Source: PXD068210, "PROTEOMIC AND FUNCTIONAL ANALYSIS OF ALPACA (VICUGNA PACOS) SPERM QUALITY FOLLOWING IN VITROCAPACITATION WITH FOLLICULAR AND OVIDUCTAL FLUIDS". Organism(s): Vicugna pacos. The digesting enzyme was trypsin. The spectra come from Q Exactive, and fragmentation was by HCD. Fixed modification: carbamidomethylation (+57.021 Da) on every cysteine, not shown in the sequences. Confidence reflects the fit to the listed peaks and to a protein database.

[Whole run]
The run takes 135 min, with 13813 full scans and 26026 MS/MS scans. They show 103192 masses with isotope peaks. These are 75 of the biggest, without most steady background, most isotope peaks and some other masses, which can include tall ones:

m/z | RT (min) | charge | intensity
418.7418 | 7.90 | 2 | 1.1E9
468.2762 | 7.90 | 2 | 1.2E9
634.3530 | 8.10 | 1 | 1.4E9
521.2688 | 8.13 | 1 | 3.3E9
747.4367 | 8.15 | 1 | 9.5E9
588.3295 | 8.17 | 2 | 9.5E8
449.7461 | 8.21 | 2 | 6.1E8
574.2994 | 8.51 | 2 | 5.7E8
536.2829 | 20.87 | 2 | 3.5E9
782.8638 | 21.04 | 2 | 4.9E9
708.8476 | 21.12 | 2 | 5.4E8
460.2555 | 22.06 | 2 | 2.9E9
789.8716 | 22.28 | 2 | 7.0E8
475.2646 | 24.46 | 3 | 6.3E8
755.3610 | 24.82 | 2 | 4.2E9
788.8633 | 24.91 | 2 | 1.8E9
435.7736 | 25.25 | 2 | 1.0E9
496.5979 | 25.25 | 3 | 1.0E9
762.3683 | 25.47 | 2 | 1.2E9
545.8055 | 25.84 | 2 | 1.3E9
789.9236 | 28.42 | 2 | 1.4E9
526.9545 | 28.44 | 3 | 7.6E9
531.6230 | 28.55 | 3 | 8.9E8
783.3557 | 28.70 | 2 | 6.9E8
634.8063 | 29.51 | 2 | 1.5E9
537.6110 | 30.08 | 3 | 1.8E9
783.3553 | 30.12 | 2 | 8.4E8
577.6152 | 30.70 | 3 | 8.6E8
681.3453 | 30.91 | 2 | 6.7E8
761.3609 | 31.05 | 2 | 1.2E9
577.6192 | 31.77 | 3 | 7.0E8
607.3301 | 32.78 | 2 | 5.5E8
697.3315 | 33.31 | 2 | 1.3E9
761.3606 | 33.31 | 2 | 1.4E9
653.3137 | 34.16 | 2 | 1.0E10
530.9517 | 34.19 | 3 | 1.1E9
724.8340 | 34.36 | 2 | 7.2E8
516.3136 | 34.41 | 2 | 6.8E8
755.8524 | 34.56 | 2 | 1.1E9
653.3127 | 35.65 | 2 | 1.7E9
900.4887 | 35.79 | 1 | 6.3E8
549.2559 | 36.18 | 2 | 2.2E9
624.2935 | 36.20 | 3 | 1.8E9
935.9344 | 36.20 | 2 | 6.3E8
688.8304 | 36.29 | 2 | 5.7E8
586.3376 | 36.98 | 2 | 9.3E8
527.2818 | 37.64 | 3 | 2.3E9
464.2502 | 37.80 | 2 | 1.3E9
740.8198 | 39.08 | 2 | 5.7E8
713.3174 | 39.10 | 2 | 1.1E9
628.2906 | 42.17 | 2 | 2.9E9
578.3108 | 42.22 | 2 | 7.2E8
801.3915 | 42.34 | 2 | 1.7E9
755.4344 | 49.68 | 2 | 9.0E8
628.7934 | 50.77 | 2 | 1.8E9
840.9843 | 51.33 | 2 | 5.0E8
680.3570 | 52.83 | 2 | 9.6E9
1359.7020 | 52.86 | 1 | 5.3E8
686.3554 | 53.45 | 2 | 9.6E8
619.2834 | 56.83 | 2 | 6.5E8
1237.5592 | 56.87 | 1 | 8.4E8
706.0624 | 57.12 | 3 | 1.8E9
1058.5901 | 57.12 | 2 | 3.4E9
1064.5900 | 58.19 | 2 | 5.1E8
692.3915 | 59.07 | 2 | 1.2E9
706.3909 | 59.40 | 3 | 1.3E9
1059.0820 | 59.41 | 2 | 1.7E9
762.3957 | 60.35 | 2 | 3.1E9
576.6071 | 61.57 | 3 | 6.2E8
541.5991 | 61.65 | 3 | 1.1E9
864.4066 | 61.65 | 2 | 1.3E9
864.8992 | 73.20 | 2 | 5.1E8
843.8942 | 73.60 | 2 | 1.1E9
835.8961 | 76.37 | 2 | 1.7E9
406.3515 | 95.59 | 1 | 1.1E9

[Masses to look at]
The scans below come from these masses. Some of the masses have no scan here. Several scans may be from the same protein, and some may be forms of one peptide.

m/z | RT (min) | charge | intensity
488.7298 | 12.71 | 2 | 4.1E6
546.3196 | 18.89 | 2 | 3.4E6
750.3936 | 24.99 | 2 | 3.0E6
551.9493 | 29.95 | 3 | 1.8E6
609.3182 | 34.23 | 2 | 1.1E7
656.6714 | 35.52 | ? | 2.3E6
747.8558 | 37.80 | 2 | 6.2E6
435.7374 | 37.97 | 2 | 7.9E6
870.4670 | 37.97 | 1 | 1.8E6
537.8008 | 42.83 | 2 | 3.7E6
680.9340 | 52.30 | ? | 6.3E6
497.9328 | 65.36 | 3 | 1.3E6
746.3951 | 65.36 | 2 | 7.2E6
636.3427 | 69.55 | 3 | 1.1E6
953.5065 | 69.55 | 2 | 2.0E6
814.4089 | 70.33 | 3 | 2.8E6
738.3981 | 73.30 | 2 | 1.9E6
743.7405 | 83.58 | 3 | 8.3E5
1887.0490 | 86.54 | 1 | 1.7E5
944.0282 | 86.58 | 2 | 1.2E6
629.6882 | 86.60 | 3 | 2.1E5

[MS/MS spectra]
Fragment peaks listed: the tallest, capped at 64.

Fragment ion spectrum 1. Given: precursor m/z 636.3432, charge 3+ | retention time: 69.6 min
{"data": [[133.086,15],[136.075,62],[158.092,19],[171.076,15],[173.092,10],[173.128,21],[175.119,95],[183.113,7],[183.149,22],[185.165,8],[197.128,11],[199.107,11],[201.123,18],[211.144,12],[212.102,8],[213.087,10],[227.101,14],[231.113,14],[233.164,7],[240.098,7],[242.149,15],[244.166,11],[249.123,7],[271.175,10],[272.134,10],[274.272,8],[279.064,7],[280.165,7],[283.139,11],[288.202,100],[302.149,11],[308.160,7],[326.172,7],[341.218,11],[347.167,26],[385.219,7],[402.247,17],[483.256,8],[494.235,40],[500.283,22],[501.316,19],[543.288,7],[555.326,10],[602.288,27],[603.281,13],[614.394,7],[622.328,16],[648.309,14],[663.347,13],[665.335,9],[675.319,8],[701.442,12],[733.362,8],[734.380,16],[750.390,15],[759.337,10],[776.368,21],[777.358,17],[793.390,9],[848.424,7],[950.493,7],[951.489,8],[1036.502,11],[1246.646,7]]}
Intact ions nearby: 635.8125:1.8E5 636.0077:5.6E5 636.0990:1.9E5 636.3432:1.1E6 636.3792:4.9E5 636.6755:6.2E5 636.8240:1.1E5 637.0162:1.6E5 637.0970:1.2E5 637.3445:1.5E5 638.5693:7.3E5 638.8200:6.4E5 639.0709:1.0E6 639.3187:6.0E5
Assignments:
175.12	y(1)+
288.20	y(2)+
500.28	y(4)+
663.35	y(5)+
734.38	y(6)+
848.42	y(7)+
1036.50	y(9)+
1246.65	y(11)+
242.15	b(3)+
158.09	y(1)-NH3+
271.18	y(2)-NH3+
385.22	y(3)-H2O+
483.26	y(4)-NH3+
750.39	y(14)-H2O++
543.29	b(6)-H2O+
173.09	internal TA
173.13	internal LS-CO
183.11	internal LS-H2O
183.15	internal PL-CO
197.13	internal VP
201.12	internal LS
211.14	internal PL
213.09	internal PD
231.11	internal FT-H2O
249.12	internal FT
326.17	internal PDL
136.08	immonium Y
Top candidate: AGLFTAVPLSTNAYPDLR picked at isotope +1
Est. probability: 0.99

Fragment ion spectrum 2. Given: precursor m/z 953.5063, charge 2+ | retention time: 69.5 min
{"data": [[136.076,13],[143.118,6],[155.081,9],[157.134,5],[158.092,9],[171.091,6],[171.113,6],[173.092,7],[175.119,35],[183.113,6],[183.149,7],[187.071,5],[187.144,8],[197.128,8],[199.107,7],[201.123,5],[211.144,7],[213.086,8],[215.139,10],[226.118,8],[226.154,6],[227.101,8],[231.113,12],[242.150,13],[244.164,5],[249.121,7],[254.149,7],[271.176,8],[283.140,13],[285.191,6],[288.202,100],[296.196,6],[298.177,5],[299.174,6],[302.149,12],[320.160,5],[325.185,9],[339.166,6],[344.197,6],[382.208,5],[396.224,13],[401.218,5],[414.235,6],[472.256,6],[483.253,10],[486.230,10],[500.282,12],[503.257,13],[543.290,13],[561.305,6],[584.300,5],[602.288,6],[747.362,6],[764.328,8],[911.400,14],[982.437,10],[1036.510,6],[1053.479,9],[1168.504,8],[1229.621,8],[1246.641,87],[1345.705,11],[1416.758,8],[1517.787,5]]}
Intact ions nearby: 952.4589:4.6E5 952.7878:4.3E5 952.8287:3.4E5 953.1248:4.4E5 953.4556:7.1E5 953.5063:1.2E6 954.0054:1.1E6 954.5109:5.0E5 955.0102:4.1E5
Assignments:
175.12	y(1)+
288.20	y(2)+
500.28	y(4)+
1036.51	y(9)+
1246.64	y(11)+
1345.71	y(12)+
1416.76	y(13)+
1517.79	y(14)+
242.15	b(3)+
561.31	b(6)+
158.09	y(1)-NH3+
271.18	y(2)-NH3+
483.25	y(4)-NH3+
1229.62	y(11)-NH3+
472.26	b(5)-H2O+
543.29	b(6)-H2O+
143.12	internal GL-CO
155.08	internal TA-H2O
171.11	internal GL
173.09	internal TA
183.11	internal LS-H2O
183.15	internal PL-CO
197.13	internal VP
201.12	internal LS
211.14	internal PL
213.09	internal PD
231.11	internal FT-H2O
249.12	internal FT
298.18	internal PLS
302.15	internal FTA-H2O
320.16	internal FTA
584.30	internal PLSTNA
136.08	immonium Y
Top candidate: AGLFTAVPLSTNAYPDLR
Est. probability: 0.99

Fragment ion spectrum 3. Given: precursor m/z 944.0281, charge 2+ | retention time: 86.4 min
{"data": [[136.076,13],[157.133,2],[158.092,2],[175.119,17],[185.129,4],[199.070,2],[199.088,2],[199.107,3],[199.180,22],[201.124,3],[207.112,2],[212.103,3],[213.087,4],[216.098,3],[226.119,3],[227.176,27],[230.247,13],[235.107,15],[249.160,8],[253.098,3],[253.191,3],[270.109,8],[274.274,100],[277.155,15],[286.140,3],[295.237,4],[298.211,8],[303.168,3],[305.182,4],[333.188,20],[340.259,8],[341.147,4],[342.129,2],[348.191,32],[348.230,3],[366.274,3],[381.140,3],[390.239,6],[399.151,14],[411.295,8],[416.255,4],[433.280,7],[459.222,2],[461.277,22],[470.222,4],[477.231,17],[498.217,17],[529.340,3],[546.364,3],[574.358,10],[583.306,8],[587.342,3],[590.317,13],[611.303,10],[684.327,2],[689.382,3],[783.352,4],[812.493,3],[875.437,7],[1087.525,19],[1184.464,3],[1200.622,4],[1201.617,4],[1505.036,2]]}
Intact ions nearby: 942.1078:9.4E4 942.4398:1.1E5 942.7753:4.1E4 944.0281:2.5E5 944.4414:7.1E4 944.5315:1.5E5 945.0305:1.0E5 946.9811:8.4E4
Assignments:
305.18	y(3)+
477.23	y(5)+
590.32	y(6)+
689.38	y(7)+
875.44	y(9)+
1087.53	y(11)+
1200.62	y(12)+
227.18	b(2)+
340.26	b(3)+
574.36	b(5)+
201.12	y(2)-NH3+
459.22	y(5)-H2O+
199.18	a(2)+
546.36	a(5)+
270.11	internal PDG
286.14	internal GEV
298.21	internal AIL
348.19	internal IYA
390.24	internal LIY
399.15	internal PDGE
461.28	internal LIYA
498.22	internal PDGEV
611.30	internal PDGEVI
136.08	immonium Y
1201.62	y(12)+ isotope
Top candidate: LLIYAILPDGEVIGDSAK
Est. probability: 0.98

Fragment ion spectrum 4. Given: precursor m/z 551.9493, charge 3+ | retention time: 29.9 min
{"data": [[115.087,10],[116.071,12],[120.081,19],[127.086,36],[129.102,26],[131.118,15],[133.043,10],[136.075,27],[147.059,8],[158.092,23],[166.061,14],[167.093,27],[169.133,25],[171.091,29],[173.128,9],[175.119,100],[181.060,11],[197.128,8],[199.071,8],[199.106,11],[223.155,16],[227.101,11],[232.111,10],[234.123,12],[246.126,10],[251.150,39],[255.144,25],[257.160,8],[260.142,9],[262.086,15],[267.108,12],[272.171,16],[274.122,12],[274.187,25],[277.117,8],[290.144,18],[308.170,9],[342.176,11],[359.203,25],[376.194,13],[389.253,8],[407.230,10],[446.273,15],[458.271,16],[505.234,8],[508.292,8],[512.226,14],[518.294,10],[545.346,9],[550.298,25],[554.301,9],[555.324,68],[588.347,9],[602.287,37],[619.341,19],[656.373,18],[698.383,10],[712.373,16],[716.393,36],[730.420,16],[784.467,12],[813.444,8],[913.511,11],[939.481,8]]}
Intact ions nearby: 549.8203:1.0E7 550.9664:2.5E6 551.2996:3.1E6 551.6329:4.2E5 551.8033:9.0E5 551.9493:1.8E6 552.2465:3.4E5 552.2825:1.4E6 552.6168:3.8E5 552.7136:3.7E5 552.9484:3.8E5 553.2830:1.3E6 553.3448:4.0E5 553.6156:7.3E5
Assignments:
175.12	y(1)+
389.25	y(3)+
518.29	y(4)+
619.34	y(5)+
716.39	y(6)+
813.44	y(7)+
407.23	y(7)++
262.09	b(2)+
512.23	b(4)+
158.09	y(1)-NH3+
698.38	y(6)-H2O+
Top candidate: NM[+15.9949]IHISEPPTETLR
Est. probability: 0.95

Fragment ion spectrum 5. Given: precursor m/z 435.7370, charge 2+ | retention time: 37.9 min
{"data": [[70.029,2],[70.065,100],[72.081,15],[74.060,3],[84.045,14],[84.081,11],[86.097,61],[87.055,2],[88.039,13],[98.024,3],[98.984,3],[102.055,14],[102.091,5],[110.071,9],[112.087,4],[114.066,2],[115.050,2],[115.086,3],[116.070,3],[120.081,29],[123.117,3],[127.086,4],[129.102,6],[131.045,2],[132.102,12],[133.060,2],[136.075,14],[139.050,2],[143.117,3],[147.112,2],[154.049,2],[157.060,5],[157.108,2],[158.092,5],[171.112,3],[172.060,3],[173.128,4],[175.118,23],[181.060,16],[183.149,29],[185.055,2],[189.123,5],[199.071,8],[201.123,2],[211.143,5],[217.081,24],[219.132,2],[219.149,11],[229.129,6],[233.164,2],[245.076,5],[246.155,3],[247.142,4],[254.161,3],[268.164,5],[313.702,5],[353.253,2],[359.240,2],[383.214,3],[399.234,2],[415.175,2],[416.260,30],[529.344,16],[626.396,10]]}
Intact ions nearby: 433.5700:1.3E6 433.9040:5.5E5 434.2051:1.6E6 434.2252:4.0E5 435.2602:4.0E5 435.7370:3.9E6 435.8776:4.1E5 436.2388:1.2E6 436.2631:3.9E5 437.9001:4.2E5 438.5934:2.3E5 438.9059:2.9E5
Assignments:
175.12	y(1)+
416.26	y(3)+
529.34	y(4)+
626.40	y(5)+
313.70	y(5)++
245.08	b(2)+
157.11	y(1)-H2O+
158.09	y(1)-NH3+
399.23	y(3)-NH3+
102.06	a(1)+
217.08	a(2)+
183.15	internal PI-CO
211.14	internal PI
70.07	immonium P
84.05	immonium E-H2O
86.10	immonium L/I
88.04	immonium D
112.09	immonium R-NH3
Top candidate: EDPIQLR
Est. probability: 0.85

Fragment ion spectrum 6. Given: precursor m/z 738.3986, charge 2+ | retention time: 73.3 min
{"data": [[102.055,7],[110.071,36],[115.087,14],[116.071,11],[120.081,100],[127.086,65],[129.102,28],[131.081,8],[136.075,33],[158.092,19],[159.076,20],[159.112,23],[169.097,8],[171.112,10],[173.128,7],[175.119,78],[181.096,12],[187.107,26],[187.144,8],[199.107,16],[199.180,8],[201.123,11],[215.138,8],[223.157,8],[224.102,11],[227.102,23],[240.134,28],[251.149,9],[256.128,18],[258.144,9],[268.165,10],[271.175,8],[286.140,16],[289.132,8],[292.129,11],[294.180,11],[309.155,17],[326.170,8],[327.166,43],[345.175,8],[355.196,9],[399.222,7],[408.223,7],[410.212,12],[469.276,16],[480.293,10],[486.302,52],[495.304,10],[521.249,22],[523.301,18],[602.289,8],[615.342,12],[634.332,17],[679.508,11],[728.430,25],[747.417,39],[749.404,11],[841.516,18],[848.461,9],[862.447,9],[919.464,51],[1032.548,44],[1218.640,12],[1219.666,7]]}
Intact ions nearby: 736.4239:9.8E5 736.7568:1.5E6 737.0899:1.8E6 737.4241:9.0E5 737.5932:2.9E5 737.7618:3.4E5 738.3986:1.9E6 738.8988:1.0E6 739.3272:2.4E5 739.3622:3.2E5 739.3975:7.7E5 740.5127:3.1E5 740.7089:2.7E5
Assignments:
175.12	y(1)+
521.25	y(5)+
634.33	y(6)+
747.42	y(7)+
862.45	y(8)+
919.46	y(9)+
1032.55	y(10)+
1218.64	y(12)+
159.08	b(2)+
258.14	b(3)+
345.18	b(4)+
158.09	y(1)-NH3+
289.13	y(2)-NH3+
240.13	b(3)-H2O+
327.17	b(4)-H2O+
131.08	a(2)+
286.14	internal LGD
399.22	internal LGDI
Top candidate: ASVSVLGDILGSAMR
Est. probability: 0.99

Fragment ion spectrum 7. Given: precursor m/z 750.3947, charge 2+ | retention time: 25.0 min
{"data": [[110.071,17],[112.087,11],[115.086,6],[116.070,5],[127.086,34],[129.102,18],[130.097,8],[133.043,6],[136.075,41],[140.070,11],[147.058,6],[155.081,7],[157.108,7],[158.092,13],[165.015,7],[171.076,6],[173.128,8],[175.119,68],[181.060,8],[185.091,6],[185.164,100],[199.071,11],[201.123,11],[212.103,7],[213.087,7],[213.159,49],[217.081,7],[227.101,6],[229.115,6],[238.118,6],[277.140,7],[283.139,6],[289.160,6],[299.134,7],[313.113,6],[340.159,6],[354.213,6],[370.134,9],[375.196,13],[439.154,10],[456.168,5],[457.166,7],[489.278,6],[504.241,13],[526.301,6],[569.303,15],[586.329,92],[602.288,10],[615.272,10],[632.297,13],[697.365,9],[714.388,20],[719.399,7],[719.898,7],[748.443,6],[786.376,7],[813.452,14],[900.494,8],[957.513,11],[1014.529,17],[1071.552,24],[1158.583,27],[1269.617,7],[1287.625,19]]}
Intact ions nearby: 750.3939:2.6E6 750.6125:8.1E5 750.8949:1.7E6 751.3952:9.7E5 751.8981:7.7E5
Assignments:
175.12	y(1)+
489.28	y(5)+
586.33	y(6)+
714.39	y(7)+
813.45	y(8)+
900.49	y(9)+
957.51	y(10)+
1014.53	y(11)+
1071.55	y(12)+
1158.58	y(13)+
1287.63	y(14)+
213.16	b(2)+
157.11	y(1)-H2O+
158.09	y(1)-NH3+
569.30	y(6)-NH3+
697.37	y(7)-NH3+
1269.62	y(14)-H2O+
185.16	a(2)+
127.09	internal PG-CO
155.08	internal PG
173.13	internal SL-CO
199.07	internal ES-H2O
201.12	internal SL
212.10	internal PGG
217.08	internal ES
283.14	internal QPG
299.13	internal PGGS
340.16	internal QPGG
112.09	immonium R-NH3
Top candidate: LVESGGGSVQPGGSLR
Est. probability: 0.75

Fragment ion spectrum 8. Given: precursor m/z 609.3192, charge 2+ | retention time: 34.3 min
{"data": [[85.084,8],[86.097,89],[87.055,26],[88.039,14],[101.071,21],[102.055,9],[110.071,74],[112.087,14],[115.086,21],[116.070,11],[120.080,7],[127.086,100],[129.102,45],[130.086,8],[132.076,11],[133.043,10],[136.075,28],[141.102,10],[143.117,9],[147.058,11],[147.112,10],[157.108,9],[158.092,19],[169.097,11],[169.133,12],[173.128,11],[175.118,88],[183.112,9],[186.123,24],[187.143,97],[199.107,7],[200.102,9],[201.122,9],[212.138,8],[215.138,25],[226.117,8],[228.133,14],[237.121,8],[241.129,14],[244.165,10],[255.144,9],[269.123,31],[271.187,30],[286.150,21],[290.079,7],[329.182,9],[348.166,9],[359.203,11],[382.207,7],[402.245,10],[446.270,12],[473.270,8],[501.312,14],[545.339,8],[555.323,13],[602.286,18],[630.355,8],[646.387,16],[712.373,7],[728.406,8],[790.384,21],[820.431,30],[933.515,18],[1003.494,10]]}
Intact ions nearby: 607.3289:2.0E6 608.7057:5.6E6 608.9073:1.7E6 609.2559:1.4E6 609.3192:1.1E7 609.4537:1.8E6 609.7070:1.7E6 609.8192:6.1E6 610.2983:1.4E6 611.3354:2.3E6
Assignments:
175.12	y(1)+
402.25	y(4)+
501.31	y(5)+
630.36	y(6)+
790.38	y(7)+
1003.49	y(9)+
215.14	b(2)+
329.18	b(3)+
157.11	y(1)-H2O+
158.09	y(1)-NH3+
187.14	a(2)+
228.13	internal VGA
86.10	immonium L/I
87.06	immonium N
102.06	immonium E
112.09	immonium R-NH3
133.04	immonium C(cam)
Top candidate: TLNVCEVGAVR
Est. probability: 0.99

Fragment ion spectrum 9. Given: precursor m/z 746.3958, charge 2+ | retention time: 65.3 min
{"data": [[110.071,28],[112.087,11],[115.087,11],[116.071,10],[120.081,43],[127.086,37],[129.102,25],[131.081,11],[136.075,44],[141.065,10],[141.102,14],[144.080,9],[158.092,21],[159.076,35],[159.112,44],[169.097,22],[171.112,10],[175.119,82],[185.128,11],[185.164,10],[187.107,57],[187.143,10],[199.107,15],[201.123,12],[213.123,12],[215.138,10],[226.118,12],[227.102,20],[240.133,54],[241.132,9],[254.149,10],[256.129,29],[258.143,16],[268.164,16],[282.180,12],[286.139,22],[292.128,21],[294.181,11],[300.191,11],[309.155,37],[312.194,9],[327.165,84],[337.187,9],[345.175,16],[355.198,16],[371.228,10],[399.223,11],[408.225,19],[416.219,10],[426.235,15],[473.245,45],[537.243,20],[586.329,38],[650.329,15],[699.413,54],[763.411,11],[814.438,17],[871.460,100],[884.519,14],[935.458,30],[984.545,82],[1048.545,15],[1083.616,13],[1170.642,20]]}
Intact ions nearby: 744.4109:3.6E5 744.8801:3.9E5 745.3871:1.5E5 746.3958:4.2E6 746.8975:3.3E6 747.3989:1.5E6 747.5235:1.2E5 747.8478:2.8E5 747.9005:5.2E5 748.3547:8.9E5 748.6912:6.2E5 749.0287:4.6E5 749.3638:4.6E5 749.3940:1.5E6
Against scan 6, this peptide measures about 15.99 Da heavier. Shared peaks include that scan's b(2)+, b(3)+, b(4)+ and y(1)+. Shifted by that mass: scan 6's y(5)+ to 537.24, y(6)+ to 650.33, y(7)+ to 763.41, y(9)+ to 935.46, y(10)+ to 1048.55.
Assignments:
175.12	y(1)+
537.24	y(5)+
650.33	y(6)+
763.41	y(7)+
935.46	y(9)+
1048.55	y(10)+
159.08	b(2)+
258.14	b(3)+
345.18	b(4)+
1170.64	b(13)+
158.09	y(1)-NH3+
473.25	y(5)-CH4SO+
586.33	y(6)-CH4SO+
699.41	y(7)-CH4SO+
814.44	y(8)-CH4SO+
871.46	y(9)-CH4SO+
984.55	y(10)-CH4SO+
1083.62	y(11)-CH4SO+
141.07	b(2)-H2O+
240.13	b(3)-H2O+
327.17	b(4)-H2O+
426.24	b(5)-H2O+
131.08	a(2)+
282.18	internal SVL-H2O
286.14	internal LGD
300.19	internal SVL
371.23	internal ILGS
399.22	internal LGDI
112.09	immonium R-NH3
Top candidate: ASVSVLGDILGSAM[+15.9949]R
Est. probability: 0.99

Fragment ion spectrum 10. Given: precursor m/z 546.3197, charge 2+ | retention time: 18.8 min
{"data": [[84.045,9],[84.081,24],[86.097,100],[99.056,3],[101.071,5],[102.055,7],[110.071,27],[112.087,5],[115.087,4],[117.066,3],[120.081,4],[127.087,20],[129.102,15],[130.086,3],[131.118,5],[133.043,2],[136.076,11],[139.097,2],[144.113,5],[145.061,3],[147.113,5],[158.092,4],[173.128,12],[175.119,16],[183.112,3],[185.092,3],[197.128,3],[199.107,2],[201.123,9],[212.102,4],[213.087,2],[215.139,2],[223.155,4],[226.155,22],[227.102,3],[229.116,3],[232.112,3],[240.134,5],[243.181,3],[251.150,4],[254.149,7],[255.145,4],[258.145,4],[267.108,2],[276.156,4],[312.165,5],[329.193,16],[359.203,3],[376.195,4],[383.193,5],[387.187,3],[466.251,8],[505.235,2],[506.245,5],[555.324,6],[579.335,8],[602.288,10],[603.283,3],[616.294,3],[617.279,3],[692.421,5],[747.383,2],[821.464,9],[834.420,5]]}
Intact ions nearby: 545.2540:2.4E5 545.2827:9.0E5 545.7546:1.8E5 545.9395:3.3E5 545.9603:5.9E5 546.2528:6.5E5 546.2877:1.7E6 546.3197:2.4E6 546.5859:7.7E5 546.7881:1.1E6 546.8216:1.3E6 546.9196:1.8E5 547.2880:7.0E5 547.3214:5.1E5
Assignments:
175.12	y(1)+
329.19	y(3)+
466.25	y(4)+
579.34	y(5)+
692.42	y(6)+
821.46	y(7)+
158.09	y(1)-NH3+
312.17	y(3)-NH3+
254.15	b(2)-NH3+
383.19	b(3)-NH3+
144.11	a(1)+
243.18	a(2)+
201.12	internal VE-CO
223.16	internal LH-CO
229.12	internal VE
251.15	internal LH
84.05	immonium E-H2O
86.10	immonium L/I
102.06	immonium E
110.07	immonium H
112.09	immonium R-NH3
Top candidate: K[+43.0058]VEILHPGR
Est. probability: 0.65
Other contenders: [+43.0058]-KVEILHPGR (prob. 0.05)
Too few site-determining ions to place the modification firmly.

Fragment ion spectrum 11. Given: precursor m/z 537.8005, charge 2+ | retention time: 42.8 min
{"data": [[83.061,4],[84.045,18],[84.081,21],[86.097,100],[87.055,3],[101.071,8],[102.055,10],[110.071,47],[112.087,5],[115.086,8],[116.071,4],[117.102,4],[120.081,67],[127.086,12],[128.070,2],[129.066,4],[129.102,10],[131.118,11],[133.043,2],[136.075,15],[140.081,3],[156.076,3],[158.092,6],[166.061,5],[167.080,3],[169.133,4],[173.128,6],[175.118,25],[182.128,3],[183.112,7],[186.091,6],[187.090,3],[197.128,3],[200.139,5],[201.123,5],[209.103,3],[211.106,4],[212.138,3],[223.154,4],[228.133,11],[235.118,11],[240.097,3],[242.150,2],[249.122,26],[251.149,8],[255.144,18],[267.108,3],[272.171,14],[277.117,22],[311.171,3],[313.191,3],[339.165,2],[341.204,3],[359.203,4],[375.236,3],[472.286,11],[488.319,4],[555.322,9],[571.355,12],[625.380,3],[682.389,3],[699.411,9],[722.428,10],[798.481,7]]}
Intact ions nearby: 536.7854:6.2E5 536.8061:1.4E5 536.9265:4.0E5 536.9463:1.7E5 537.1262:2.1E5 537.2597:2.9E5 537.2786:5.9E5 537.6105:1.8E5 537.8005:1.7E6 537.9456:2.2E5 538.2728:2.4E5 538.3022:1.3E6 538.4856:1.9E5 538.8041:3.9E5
Assignments:
175.12	y(1)+
272.17	y(2)+
472.29	y(4)+
571.36	y(5)+
699.41	y(6)+
798.48	y(7)+
277.12	b(2)+
158.09	y(1)-NH3+
255.14	y(2)-NH3+
228.13	y(4)-NH3++
682.39	y(6)-NH3+
341.20	y(6)-H2O++
249.12	a(2)+
84.05	immonium E-H2O
101.07	immonium Q
102.06	immonium E
112.09	immonium R-NH3
120.08	immonium F
Top candidate: FEVQVTVPR
Est. probability: 0.99

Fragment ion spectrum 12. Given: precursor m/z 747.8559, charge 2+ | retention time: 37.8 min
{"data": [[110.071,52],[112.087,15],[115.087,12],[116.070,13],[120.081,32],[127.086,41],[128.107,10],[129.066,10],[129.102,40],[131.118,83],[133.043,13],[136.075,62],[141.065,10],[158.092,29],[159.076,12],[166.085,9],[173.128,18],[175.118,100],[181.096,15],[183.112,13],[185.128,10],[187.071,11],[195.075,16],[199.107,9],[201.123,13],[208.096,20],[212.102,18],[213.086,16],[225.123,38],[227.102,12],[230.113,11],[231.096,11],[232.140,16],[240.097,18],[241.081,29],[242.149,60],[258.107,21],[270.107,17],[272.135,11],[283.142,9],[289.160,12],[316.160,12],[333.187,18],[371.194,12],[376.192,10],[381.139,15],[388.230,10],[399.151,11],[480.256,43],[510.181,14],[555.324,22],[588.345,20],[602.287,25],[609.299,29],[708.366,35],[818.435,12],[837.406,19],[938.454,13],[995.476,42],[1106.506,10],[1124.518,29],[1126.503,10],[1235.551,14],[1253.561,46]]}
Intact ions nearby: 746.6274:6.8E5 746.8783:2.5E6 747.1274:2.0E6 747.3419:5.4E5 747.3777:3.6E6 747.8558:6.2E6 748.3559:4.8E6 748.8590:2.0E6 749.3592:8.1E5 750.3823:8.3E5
Assignments:
175.12	y(1)+
232.14	y(2)+
333.19	y(3)+
480.26	y(4)+
609.30	y(5)+
708.37	y(6)+
837.41	y(7)+
938.45	y(8)+
995.48	y(9)+
1124.52	y(10)+
1253.56	y(11)+
242.15	b(2)+
371.19	b(3)+
158.09	y(1)-NH3+
316.16	y(3)-NH3+
1106.51	y(10)-H2O+
1235.55	y(11)-H2O+
225.12	b(2)-NH3+
141.07	internal GT-H2O
159.08	internal GT
187.07	internal EG
213.09	internal TE-H2O
230.11	internal QE-CO
231.10	internal TE
240.10	internal QE-H2O
258.11	internal QE
112.09	immonium R-NH3
120.08	immonium F
Top candidate: IQEEGTEVEFTGR
Est. probability: 0.99

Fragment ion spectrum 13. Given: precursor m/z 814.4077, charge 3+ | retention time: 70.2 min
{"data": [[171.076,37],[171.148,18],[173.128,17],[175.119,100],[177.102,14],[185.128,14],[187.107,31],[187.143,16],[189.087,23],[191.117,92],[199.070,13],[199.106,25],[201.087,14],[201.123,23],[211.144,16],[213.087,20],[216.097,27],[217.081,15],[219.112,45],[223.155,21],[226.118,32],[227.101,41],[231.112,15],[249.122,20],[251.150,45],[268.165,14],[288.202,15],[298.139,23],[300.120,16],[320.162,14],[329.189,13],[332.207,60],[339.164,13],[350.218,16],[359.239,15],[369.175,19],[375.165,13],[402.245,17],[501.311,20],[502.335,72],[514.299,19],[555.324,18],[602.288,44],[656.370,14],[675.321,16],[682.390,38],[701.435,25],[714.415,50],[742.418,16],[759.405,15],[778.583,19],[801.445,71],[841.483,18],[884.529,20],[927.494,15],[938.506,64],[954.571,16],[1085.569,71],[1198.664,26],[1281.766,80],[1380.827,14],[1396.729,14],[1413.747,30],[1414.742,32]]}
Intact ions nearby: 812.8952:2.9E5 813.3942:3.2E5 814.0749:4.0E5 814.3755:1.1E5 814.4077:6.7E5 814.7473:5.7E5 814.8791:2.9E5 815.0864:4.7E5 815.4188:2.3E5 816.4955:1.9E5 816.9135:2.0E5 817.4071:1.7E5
Assignments:
175.12	y(1)+
288.20	y(2)+
502.34	y(4)+
714.42	y(6)+
801.45	y(7)+
938.51	y(8)+
1085.57	y(9)+
1198.66	y(10)+
1413.75	y(12)+
219.11	b(2)+
320.16	b(3)+
1396.73	y(12)-NH3+
191.12	a(2)+
300.12	internal SPD
1414.74	y(12)+ isotope
Top candidate: AFTSEGFTSVSQIFHSPDLTIR picked at isotope +1
Est. probability: 0.90

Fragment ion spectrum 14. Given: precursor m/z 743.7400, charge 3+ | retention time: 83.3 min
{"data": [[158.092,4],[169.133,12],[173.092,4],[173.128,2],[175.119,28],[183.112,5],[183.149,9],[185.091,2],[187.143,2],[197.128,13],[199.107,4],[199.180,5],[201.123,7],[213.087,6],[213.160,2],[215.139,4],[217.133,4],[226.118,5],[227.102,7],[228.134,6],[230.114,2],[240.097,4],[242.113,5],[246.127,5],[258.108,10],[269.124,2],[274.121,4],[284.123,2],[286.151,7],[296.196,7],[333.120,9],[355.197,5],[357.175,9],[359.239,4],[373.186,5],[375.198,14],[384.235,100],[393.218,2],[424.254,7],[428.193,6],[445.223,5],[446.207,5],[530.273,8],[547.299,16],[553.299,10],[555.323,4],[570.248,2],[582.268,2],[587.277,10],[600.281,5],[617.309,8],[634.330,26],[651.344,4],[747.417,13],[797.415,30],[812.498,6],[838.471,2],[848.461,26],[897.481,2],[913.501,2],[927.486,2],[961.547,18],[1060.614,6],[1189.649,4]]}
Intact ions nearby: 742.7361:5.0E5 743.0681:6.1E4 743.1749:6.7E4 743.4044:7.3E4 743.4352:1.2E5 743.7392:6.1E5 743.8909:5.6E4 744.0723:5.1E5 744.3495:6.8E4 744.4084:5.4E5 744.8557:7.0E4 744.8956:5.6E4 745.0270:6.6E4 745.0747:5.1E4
Assignments:
175.12	y(1)+
547.30	y(4)+
634.33	y(5)+
747.42	y(6)+
848.46	y(7)+
961.55	y(8)+
1060.61	y(9)+
1189.65	y(10)+
173.09	b(2)+
333.12	b(3)+
446.21	b(4)+
617.31	b(5)+
158.09	y(1)-NH3+
286.15	y(2)-NH3+
530.27	y(4)-NH3+
428.19	b(4)-H2O+
600.28	b(5)-NH3+
296.20	internal PVV
357.18	internal VQE
373.19	internal PFQ
424.25	internal PVVQ
445.22	internal CLK[+43.0058]
553.30	internal PVVQE
Top candidate: TACLK[+43.0058]PVVQEVLTLSPFQR
Est. probability: 0.90

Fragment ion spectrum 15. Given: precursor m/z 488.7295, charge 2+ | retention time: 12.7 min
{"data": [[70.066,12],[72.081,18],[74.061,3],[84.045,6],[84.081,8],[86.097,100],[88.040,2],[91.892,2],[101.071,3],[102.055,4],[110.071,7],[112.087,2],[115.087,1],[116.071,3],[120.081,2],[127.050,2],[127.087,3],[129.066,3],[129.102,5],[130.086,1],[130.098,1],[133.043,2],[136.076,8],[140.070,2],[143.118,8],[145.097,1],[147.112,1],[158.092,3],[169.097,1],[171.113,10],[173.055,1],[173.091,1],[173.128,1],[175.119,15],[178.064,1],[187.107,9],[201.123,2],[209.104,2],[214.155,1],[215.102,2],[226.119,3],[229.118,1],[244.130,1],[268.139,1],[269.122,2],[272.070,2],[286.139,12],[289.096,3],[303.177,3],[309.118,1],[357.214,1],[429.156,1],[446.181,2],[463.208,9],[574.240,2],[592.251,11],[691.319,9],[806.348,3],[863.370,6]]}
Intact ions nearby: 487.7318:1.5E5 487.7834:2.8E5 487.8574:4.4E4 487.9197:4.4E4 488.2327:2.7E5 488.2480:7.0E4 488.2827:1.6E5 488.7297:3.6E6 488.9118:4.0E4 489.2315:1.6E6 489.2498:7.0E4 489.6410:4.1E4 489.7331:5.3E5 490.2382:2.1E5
Assignments:
175.12	y(1)+
303.18	y(2)+
463.21	y(3)+
592.25	y(4)+
691.32	y(5)+
806.35	y(6)+
863.37	y(7)+
171.11	b(2)+
286.14	b(3)+
158.09	y(1)-NH3+
446.18	y(3)-NH3+
574.24	y(4)-H2O+
143.12	a(2)+
173.06	internal GD
187.11	internal DV-CO
201.12	internal VE-CO
215.10	internal DV
229.12	internal VE
289.10	internal CQ
72.08	immonium V
84.05	immonium E-H2O
86.10	immonium L/I
88.04	immonium D
101.07	immonium Q
102.06	immonium E
112.09	immonium R-NH3
133.04	immonium C(cam)
Top candidate: LGDVECQR
Est. probability: 0.99

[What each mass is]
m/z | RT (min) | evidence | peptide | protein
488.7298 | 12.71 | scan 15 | LGDVECQR | Complement component C6 (A0A6J0AMY2)
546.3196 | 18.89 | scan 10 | K[+43.0058]VEILHPGR (uncertain) | Complement component C6 (A0A6J0AMY2), if the peptide is right
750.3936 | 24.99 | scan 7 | LVESGGGSVQPGGSLR (uncertain) | -
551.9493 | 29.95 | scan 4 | NM[+15.9949]IHISEPPTETLR | A2M
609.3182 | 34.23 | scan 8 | TLNVCEVGAVR | Complement component C6 (A0A6J0AMY2)
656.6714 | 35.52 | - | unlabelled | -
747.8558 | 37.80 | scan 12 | IQEEGTEVEFTGR | A2M
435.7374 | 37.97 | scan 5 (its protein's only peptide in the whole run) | EDPIQLR | RTL4 (rests on one peptide)
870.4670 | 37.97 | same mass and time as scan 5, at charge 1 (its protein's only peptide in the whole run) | EDPIQLR | RTL4 (rests on one peptide)
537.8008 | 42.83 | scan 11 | FEVQVTVPR | A2M
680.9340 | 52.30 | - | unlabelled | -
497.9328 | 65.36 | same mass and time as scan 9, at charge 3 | ASVSVLGDILGSAM[+15.9949]R | A2M
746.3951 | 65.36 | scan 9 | ASVSVLGDILGSAM[+15.9949]R | A2M
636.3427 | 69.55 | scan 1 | AGLFTAVPLSTNAYPDLR picked at isotope +1 | PROS1
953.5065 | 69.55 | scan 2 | AGLFTAVPLSTNAYPDLR | PROS1
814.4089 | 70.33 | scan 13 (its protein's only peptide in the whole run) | AFTSEGFTSVSQIFHSPDLTIR picked at isotope +1 | SERPING1 (rests on one peptide)
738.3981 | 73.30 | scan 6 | ASVSVLGDILGSAMR | A2M
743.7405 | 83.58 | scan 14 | TACLK[+43.0058]PVVQEVLTLSPFQR | Complement component C6 (A0A6J0AMY2)
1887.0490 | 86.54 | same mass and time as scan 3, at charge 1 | LLIYAILPDGEVIGDSAK | A2M
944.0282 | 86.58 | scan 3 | LLIYAILPDGEVIGDSAK | A2M
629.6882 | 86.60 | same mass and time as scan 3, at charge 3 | LLIYAILPDGEVIGDSAK | A2M

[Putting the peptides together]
- Scans 3, 4, 6, 9, 11 and 12: 5 peptides of Alpha-2-macroglobulin isoform X1 (A2M, A0ABM5CPB1). These scans cover residues 256-264, 353-365, 567-584, 750-763 and 977-991 of its 1507 residues.
- Scans 8, 14 and 15: 3 peptides of Complement component C6 (C6, A0A6J0AMY2). These scans cover residues 694-720 and 908-918 of its 932 residues. Scan 10 may belong here too.